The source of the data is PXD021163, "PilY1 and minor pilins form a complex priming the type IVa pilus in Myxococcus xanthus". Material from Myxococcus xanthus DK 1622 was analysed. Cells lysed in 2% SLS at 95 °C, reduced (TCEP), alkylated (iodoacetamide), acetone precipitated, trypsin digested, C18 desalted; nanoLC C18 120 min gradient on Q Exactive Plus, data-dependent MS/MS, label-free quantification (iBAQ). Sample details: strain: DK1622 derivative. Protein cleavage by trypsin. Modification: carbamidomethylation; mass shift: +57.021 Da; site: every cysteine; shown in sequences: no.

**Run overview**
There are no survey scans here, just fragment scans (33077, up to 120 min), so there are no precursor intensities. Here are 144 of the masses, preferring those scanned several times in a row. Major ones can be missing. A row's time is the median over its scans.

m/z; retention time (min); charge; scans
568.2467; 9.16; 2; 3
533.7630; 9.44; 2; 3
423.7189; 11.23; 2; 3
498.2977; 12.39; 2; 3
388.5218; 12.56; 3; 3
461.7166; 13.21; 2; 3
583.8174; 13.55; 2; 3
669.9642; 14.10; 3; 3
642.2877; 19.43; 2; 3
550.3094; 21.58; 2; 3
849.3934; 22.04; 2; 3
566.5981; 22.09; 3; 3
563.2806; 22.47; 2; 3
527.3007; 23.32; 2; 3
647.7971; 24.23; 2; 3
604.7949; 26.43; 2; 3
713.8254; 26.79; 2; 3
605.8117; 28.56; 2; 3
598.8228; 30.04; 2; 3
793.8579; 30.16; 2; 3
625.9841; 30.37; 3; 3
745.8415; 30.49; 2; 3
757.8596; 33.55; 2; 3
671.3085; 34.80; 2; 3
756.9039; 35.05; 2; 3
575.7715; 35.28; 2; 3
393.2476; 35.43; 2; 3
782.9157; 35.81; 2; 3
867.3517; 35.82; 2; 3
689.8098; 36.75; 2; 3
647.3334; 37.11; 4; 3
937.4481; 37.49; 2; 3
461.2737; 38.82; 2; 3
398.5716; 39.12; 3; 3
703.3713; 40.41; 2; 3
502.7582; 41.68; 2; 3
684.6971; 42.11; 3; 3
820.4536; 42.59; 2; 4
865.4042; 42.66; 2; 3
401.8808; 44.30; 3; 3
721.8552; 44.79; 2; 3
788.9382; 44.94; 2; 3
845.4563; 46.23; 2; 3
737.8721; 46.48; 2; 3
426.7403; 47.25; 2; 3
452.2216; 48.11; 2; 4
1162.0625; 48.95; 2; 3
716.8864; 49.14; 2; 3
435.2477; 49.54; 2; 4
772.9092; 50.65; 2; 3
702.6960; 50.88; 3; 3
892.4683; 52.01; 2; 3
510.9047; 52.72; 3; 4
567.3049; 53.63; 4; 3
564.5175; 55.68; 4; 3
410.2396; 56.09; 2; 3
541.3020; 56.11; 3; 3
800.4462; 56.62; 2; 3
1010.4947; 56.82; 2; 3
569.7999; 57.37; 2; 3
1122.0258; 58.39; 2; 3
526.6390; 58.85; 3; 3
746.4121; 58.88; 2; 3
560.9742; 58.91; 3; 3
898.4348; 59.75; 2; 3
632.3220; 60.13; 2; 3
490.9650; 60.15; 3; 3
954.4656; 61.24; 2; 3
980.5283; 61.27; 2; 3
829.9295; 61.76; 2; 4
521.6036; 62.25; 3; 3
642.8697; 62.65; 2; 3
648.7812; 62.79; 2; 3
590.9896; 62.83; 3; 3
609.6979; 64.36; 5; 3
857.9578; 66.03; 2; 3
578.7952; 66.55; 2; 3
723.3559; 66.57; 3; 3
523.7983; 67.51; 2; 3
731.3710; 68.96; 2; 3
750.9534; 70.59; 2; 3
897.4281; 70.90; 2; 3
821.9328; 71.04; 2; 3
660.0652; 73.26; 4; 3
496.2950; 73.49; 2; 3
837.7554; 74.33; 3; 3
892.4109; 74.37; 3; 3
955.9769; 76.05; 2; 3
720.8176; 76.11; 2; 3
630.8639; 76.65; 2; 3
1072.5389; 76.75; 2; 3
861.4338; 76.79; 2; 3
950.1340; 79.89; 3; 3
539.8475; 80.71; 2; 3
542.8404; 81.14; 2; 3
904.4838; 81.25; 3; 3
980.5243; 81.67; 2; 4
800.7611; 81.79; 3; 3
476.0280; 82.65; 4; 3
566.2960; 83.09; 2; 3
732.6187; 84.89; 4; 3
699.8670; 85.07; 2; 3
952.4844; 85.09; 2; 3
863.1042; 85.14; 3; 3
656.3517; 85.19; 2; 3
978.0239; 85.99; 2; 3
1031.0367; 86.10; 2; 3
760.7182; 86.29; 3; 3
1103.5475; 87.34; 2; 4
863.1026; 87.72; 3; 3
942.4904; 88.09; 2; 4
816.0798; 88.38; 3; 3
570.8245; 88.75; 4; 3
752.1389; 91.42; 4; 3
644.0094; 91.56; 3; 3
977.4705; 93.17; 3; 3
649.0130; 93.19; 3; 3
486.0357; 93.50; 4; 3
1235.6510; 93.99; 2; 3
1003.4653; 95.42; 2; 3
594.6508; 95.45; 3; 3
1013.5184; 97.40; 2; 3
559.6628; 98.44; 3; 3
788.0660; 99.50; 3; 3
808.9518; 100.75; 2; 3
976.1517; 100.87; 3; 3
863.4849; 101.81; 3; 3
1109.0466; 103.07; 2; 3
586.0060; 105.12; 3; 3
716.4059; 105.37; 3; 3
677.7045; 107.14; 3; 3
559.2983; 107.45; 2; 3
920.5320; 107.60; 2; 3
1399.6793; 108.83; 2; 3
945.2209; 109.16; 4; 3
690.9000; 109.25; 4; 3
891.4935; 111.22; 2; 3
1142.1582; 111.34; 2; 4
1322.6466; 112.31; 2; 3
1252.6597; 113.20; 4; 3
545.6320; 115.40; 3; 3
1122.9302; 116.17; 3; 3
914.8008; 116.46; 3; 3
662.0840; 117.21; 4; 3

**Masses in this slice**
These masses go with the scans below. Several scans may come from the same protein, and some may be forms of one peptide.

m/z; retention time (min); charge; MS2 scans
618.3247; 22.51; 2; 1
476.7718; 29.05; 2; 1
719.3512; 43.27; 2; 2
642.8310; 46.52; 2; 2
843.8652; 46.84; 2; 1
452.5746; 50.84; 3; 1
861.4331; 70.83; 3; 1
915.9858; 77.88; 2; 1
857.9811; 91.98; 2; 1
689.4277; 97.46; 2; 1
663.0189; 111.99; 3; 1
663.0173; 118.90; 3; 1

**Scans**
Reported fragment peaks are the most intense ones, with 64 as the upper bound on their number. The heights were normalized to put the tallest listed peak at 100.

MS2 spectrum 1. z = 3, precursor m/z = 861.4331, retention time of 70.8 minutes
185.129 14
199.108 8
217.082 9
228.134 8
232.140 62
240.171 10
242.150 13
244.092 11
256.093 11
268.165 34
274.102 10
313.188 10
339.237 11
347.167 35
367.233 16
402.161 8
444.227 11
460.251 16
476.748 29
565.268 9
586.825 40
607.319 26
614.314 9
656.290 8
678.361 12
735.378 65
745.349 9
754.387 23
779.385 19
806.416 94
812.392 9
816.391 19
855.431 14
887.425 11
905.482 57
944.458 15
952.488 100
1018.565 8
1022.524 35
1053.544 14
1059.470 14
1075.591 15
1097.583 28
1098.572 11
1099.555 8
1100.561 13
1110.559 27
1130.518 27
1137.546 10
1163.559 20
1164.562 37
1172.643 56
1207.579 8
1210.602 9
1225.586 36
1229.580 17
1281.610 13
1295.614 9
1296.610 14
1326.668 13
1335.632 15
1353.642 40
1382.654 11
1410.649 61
Peptide matches:
  GDTDPAVRPVEGSEPGLVAGFNLER 0.99
Protein: Pilin regulatory protein PilR (pilR, Q1D0A2)
Assignments: 678.36 = y5, 735.38 = y6, 806.42 = y7, 905.48 = y8, 1018.57 = y9, 1075.59 = y10, 1172.64 = y11, 586.83 = y11(2+), 1097.58 = y21(2+), 274.10 = b3, 656.29 = b7, 812.39 = b8, 1137.55 = b11, 1281.61 = b13, 1410.65 = b14, 779.39 = y15-NH3(2+), 256.09 = b3-H2O, 745.35 = b15-H2O(2+), 944.46 = b20-NH3(2+), 1382.65 = a14, 855.43 = p-H2O(3+), 228.13 = int(VAG), 268.17 = int(PAV), 367.23 = int(PGLV)

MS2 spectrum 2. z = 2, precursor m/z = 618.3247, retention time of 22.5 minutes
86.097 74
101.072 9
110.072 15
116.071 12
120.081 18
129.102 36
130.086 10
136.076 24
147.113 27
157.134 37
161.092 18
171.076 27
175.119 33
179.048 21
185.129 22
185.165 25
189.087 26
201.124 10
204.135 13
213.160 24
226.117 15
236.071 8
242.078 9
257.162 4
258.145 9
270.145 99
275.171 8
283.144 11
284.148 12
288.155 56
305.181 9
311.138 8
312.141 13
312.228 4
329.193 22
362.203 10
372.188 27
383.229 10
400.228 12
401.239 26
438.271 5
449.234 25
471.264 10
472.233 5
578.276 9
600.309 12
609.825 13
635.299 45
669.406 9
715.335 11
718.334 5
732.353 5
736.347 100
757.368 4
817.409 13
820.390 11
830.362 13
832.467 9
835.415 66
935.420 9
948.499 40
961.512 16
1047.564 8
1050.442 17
Peptide matches:
  STVLVTGESGTGK 0.99
Protein: Pilin regulatory protein PilR (pilR, Q1D0A2)
Assignments: 147.11 = y1, 204.14 = y2, 305.18 = y3, 362.20 = y4, 449.23 = y5, 578.28 = y6, 635.30 = y7, 736.35 = y8, 835.42 = y9, 948.50 = y10, 1047.56 = y11, 189.09 = b2, 288.16 = b3, 401.24 = b4, 129.10 = y1-H2O, 130.09 = y1-NH3, 718.33 = y8-H2O, 817.41 = y9-H2O, 171.08 = b2-H2O, 270.15 = b3-H2O, 383.23 = b4-H2O, 161.09 = a2, 185.17 = int(VL-CO), 201.12 = int(TV), 213.16 = int(VL), 258.15 = int(VTG), 312.23 = int(VLV), 86.10 = imm(L/I)

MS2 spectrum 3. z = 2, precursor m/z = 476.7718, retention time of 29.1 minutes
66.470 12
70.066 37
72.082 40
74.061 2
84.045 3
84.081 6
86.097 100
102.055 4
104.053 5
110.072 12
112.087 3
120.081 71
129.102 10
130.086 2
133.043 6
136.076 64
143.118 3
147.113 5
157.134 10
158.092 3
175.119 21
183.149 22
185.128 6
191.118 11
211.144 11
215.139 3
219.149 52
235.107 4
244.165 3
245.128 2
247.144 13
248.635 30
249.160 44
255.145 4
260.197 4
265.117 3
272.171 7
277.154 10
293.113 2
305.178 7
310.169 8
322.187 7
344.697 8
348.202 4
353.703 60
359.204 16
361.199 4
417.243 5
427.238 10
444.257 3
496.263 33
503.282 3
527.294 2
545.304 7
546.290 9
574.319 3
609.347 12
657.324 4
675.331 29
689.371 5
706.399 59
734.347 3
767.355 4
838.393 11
Peptide matches:
  VFPLHSPR 0.99
Protein: Large ribosomal subunit protein bL19 (rplS, Q1D6I1)
Assignments: 175.12 = y1, 272.17 = y2, 359.20 = y3, 496.26 = y4, 248.64 = y4(2+), 609.35 = y5, 305.18 = y5(2+), 706.40 = y6, 353.70 = y6(2+), 427.24 = y7(2+), 247.14 = b2, 158.09 = y1-NH3, 255.15 = y2-NH3, 689.37 = y6-NH3, 344.70 = y6-H2O(2+), 219.15 = a2, 183.15 = int(PL-CO), 211.14 = int(PL), 245.13 = int(FP), 348.20 = int(PLH), 70.07 = imm(P), 72.08 = imm(V), 86.10 = imm(L/I), 110.07 = imm(H), 112.09 = imm(R-NH3), 120.08 = imm(F)

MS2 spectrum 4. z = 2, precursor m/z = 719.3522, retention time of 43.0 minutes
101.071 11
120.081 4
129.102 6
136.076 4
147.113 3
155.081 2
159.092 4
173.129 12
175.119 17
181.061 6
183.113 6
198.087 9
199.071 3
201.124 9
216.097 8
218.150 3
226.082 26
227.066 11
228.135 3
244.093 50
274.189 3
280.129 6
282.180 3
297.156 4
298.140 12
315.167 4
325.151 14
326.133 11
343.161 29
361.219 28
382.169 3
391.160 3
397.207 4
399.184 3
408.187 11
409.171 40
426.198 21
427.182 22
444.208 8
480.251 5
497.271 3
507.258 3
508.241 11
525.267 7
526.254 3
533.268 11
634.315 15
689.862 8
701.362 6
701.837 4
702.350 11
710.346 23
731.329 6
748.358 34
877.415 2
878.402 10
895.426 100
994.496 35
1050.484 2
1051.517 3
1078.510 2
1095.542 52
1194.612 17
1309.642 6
Peptide matches:
  QDVTVFNTGDSVR 0.99
Protein: Large ribosomal subunit protein bL19 (rplS, Q1D6I1)
Assignments: 175.12 = y1, 274.19 = y2, 361.22 = y3, 533.27 = y5, 634.32 = y6, 748.36 = y7, 895.43 = y8, 994.50 = y9, 1095.54 = y10, 1194.61 = y11, 1309.64 = y12, 244.09 = b2, 343.16 = b3, 444.21 = b4, 731.33 = y7-NH3, 877.42 = y8-H2O, 878.40 = y8-NH3, 1078.51 = y10-NH3, 226.08 = b2-H2O, 227.07 = b2-NH3, 325.15 = b3-H2O, 326.13 = b3-NH3, 426.20 = b4-H2O, 427.18 = b4-NH3, 525.27 = b5-H2O, 526.25 = b5-NH3, 101.07 = a1, 216.10 = a2, 315.17 = a3, 710.35 = p-H2O(2+), 173.13 = int(VT-CO), 183.11 = int(VT-H2O), 201.12 = int(VT), 120.08 = imm(F)

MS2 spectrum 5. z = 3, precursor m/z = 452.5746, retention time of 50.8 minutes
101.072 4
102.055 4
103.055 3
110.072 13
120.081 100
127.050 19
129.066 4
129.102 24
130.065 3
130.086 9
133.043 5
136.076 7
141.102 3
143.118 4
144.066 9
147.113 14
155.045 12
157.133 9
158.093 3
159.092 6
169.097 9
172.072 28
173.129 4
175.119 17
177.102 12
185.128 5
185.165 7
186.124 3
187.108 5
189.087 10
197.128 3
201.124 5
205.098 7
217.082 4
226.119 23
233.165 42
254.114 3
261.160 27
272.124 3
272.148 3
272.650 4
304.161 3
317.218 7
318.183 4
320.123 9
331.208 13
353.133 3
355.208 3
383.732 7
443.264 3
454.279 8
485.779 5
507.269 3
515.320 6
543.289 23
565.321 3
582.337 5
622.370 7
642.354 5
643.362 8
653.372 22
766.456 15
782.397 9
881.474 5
Peptide matches:
  GNVDGFLAQHGLK 0.99
Protein: Chalcone/stilbene synthase family protein (MXAN_6639, Q1CXW7)
Assignments: 147.11 = y1, 317.22 = y3, 454.28 = y4, 582.34 = y5, 653.37 = y6, 766.46 = y7, 383.73 = y7(2+), 485.78 = y9(2+), 543.29 = y10(2+), 172.07 = b2, 129.10 = y1-H2O, 130.09 = y1-NH3, 155.05 = b2-NH3, 254.11 = b3-NH3, 157.13 = int(LA-CO), 177.10 = int(GF-CO), 185.13 = int(LA), 205.10 = int(GF), 233.17 = int(FL-CO), 261.16 = int(FL), 272.12 = int(VDG), 318.18 = int(GFL), 320.12 = int(DGF), 101.07 = imm(Q), 110.07 = imm(H), 120.08 = imm(F)

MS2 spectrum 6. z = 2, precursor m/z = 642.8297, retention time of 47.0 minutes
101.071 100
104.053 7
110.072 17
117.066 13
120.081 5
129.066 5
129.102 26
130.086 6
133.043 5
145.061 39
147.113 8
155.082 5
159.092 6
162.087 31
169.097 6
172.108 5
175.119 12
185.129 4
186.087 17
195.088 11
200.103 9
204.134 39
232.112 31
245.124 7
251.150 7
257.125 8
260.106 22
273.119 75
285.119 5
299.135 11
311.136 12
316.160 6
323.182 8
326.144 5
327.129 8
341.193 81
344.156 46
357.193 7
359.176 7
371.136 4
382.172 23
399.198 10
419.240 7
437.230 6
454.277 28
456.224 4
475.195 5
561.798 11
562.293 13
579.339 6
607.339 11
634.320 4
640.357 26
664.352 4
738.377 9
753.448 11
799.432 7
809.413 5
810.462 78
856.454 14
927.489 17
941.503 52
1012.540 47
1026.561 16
Peptide matches:
  SGQAMGLWLHGK 0.99
Protein: Lipoprotein (MXAN_4329, Q1D4C0)
Assignments: 147.11 = y1, 204.13 = y2, 341.19 = y3, 454.28 = y4, 640.36 = y5, 753.45 = y6, 810.46 = y7, 941.50 = y8, 1012.54 = y9, 145.06 = b2, 273.12 = b3, 344.16 = b4, 475.20 = b5, 129.10 = y1-H2O, 130.09 = y1-NH3, 323.18 = y3-H2O, 562.29 = y10-NH3(2+), 326.14 = b4-H2O, 327.13 = b4-NH3, 117.07 = a2, 245.12 = a3, 316.16 = a4, 634.32 = p-NH3(2+), 172.11 = int(QA-CO), 186.09 = int(GQ), 195.09 = int(HG), 200.10 = int(QA), 251.15 = int(LH), 257.13 = int(GQA), 260.11 = int(AMG), 357.19 = int(GLW), 437.23 = int(WLH), 101.07 = imm(Q), 104.05 = imm(M), 110.07 = imm(H), 159.09 = imm(W)

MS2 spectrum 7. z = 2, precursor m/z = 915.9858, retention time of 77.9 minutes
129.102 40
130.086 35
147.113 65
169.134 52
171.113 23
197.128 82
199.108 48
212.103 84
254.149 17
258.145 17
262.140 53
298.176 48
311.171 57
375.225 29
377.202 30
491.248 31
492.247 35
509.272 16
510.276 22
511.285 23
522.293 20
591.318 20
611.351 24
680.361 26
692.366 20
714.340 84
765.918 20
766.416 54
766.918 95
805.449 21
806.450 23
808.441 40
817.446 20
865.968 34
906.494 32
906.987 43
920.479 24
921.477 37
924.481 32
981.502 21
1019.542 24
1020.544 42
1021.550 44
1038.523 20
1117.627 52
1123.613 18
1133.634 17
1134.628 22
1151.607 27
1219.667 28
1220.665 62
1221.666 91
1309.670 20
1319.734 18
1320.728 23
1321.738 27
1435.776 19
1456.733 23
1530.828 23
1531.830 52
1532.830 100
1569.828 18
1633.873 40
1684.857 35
Peptide matches:
  LRDEAEPLGGLGTFLDK 0.99
Protein: Lipoprotein (MXAN_4329, Q1D4C0)
Assignments: 147.11 = y1, 262.14 = y2, 375.23 = y3, 522.29 = y4, 680.36 = y6, 1117.63 = y11, 714.34 = b6, 924.48 = b8, 981.50 = b9, 1038.52 = b10, 1151.61 = b11, 1309.67 = b13, 1456.73 = b14, 1569.83 = b15, 1684.86 = b16, 129.10 = y1-H2O, 130.09 = y1-NH3, 1123.61 = a11, 906.99 = p-H2O(2+)

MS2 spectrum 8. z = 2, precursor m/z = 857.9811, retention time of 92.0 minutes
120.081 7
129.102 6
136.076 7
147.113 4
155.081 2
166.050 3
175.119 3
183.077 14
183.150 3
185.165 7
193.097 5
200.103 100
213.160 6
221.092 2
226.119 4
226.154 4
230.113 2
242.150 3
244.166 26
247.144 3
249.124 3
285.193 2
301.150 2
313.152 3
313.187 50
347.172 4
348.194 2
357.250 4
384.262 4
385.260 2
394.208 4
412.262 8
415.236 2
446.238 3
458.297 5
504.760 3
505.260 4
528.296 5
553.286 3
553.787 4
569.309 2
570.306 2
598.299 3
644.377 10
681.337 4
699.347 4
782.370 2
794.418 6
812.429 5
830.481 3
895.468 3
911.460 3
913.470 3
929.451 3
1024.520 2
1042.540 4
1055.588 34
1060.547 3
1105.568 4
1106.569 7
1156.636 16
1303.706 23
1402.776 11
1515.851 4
Peptide matches:
  AQIVFTPQSVWTLPK 0.99
Protein: Lipoprotein (MXAN_4329, Q1D4C0)
Assignments: 147.11 = y1, 244.17 = y2, 357.25 = y3, 458.30 = y4, 644.38 = y5, 830.48 = y7, 1055.59 = y9, 528.30 = y9(2+), 1156.64 = y10, 1303.71 = y11, 1402.78 = y12, 1515.85 = y13, 200.10 = b2, 313.19 = b3, 129.10 = y1-H2O, 226.15 = y2-H2O, 570.31 = y10-NH3(2+), 183.08 = b2-NH3, 285.19 = a3, 185.17 = int(IV-CO), 213.16 = int(IV), 226.12 = int(PQ), 242.15 = int(QI), 247.14 = int(VF), 249.12 = int(FT), 313.15 = int(PQS), 348.19 = int(VFT), 598.30 = int(PQSVW), 699.35 = int(PQSVWT), 120.08 = imm(F)

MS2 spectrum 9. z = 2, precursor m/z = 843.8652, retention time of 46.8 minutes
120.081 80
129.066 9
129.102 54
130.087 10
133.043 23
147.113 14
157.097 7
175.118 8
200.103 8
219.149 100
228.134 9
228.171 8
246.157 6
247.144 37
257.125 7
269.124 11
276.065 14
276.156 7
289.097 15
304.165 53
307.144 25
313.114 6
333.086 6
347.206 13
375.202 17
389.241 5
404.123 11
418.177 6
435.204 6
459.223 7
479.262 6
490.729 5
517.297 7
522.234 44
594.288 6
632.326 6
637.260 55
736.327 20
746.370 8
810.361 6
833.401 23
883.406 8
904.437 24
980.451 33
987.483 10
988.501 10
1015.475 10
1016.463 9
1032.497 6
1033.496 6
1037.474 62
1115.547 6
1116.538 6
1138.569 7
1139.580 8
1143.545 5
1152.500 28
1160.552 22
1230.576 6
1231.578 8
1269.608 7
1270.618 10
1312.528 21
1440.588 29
Peptide matches:
  FVGACDGPFVDSQCK 0.99
Protein: Lipoprotein (MXAN_4329, Q1D4C0)
Assignments: 147.11 = y1, 307.14 = y2, 435.20 = y3, 522.23 = y4, 637.26 = y5, 736.33 = y6, 883.41 = y7, 980.45 = y8, 490.73 = y8(2+), 1037.47 = y9, 1152.50 = y10, 1312.53 = y11, 1440.59 = y13, 247.14 = b2, 304.17 = b3, 375.20 = b4, 129.10 = y1-H2O, 130.09 = y1-NH3, 418.18 = y3-NH3, 219.15 = a2, 347.21 = a4, 129.07 = int(GA), 157.10 = int(VG), 228.13 = int(VGA), 276.07 = int(CD), 289.10 = int(QC), 333.09 = int(CDG), 404.12 = int(GACD), 459.22 = int(PFVD), 120.08 = imm(F), 133.04 = imm(C(cam))
Looks chimeric with: VKPGNPLDTDTMVGAQASNDQLEK (3+, m/z 843.41): 228.17 = b2, 276.16 = y2, 389.24 = y3, 517.30 = y4, 632.33 = y5, 746.37 = y6, 833.40 = y7, 904.44 = y8, 1032.50 = y9, 1138.57 = b11, 1160.55 = y11, 1269.61 = b12

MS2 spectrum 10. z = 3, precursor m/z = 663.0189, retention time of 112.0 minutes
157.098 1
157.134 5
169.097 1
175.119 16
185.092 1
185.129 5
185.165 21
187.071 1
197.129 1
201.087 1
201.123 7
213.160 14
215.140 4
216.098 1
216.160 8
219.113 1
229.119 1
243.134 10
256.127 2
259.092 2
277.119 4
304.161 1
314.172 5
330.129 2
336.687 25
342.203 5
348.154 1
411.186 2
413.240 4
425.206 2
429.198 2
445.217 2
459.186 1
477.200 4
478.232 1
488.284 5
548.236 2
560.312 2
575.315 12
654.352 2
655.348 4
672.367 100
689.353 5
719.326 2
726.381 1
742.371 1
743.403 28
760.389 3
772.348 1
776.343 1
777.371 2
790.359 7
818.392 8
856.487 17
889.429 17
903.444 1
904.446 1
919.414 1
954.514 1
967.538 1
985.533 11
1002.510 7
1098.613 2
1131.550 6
Peptide matches:
  VLEAFEEALELAPSALER 0.99
Protein: Chalcone/stilbene synthase family protein (MXAN_6639, Q1CXW7)
Assignments: 175.12 = y1, 304.16 = y2, 488.28 = y4, 575.32 = y5, 672.37 = y6, 336.69 = y6(2+), 743.40 = y7, 856.49 = y8, 985.53 = y9, 1098.61 = y10, 213.16 = b2, 342.20 = b3, 413.24 = b4, 560.31 = b5, 689.35 = b6, 818.39 = b7, 889.43 = b8, 1002.51 = b9, 1131.55 = b10, 654.35 = y6-H2O, 726.38 = y7-NH3, 185.17 = a2, 157.10 = int(PS-CO), 157.13 = int(AL-CO), 169.10 = int(AP), 185.09 = int(PS), 185.13 = int(AL), 201.09 = int(EA), 215.14 = int(LE-CO), 219.11 = int(AF), 243.13 = int(LE), 256.13 = int(APS), 259.09 = int(EE), 277.12 = int(FE), 314.17 = int(LEA), 330.13 = int(EEA), 348.15 = int(EAF), 477.20 = int(EAFE)

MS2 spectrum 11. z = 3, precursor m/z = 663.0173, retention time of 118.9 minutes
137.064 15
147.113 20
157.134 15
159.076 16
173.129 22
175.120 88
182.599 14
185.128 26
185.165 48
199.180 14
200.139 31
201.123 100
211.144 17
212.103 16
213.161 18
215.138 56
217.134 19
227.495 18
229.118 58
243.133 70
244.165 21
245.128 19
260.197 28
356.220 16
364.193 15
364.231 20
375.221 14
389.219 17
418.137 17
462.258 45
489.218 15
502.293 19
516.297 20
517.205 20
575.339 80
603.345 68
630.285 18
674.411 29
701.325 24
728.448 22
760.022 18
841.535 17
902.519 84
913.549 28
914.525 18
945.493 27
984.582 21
Peptide matches:
  AACDVLALDGVDLVISDLK 0.99
Protein: Pilin regulatory protein PilR (pilR, Q1D0A2)
Assignments: 147.11 = y1, 260.20 = y2, 375.22 = y3, 462.26 = y4, 575.34 = y5, 674.41 = y6, 902.52 = y8, 418.14 = b4, 517.21 = b5, 630.29 = b6, 701.33 = b7

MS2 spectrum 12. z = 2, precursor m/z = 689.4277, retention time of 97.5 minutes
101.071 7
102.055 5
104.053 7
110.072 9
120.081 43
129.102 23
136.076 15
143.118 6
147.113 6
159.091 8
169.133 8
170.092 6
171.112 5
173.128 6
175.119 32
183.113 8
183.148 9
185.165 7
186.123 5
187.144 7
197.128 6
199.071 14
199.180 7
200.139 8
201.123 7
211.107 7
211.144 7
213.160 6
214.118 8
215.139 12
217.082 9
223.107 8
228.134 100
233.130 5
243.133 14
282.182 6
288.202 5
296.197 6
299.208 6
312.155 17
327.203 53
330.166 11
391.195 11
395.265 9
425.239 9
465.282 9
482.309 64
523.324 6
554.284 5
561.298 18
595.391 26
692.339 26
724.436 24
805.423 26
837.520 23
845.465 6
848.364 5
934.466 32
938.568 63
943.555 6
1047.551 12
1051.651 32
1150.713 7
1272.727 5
Peptide matches:
  LNVITLELPPLR 0.99
Protein: Pilin regulatory protein PilR (pilR, Q1D0A2)
Assignments: 175.12 = y1, 288.20 = y2, 482.31 = y4, 595.39 = y5, 724.44 = y6, 837.52 = y7, 938.57 = y8, 1051.65 = y9, 1150.71 = y10, 228.13 = b2, 327.20 = b3, 465.28 = y4-NH3, 211.11 = b2-NH3, 523.32 = b5-H2O, 200.14 = a2, 299.21 = a3, 183.15 = int(LP-CO), 185.17 = int(VI-CO), 186.12 = int(NV-CO), 187.14 = int(IT-CO), 197.13 = int(IT-H2O), 211.14 = int(LP), 213.16 = int(VI), 214.12 = int(NV), 215.14 = int(IT), 243.13 = int(LE), 102.06 = imm(E)

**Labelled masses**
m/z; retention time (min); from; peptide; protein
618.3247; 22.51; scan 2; STVLVTGESGTGK; pilR
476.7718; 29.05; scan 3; VFPLHSPR; rplS
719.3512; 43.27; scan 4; QDVTVFNTGDSVR; rplS
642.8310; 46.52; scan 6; SGQAMGLWLHGK; Lipoprotein (Q1D4C0)
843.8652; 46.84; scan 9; FVGACDGPFVDSQCK; Lipoprotein (Q1D4C0)
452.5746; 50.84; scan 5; GNVDGFLAQHGLK; Chalcone/stilbene synthase family protein (Q1CXW7)
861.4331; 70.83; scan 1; GDTDPAVRPVEGSEPGLVAGFNLER; pilR
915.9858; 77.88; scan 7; LRDEAEPLGGLGTFLDK; Lipoprotein (Q1D4C0)
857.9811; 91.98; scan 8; AQIVFTPQSVWTLPK; Lipoprotein (Q1D4C0)
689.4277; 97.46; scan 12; LNVITLELPPLR; pilR
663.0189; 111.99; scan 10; VLEAFEEALELAPSALER; Chalcone/stilbene synthase family protein (Q1CXW7)
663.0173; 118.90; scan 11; AACDVLALDGVDLVISDLK; pilR

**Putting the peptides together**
- Scans 1, 2, 11 and 12: 4 peptides of Pilin regulatory protein PilR (pilR, Q1D0A2). These scans cover residues 47-65, 173-185, 312-323 and 398-422 of its 478 residues.
- Scans 3 and 4: 2 peptides of Large ribosomal subunit protein bL19 (rplS, Q1D6I1). These scans cover residues 16-28 and 74-81 of its 127 residues.
- Scans 5 and 10: 2 peptides of Chalcone/stilbene synthase family protein (MXAN_6639, Q1CXW7). These scans cover residues 262-274 and 290-307 of its 360 residues.
- Scans 6, 7, 8 and 9: 4 peptides of Lipoprotein (MXAN_4329, Q1D4C0). These scans cover residues 28-59, 158-172 and 195-206 of its 211 residues.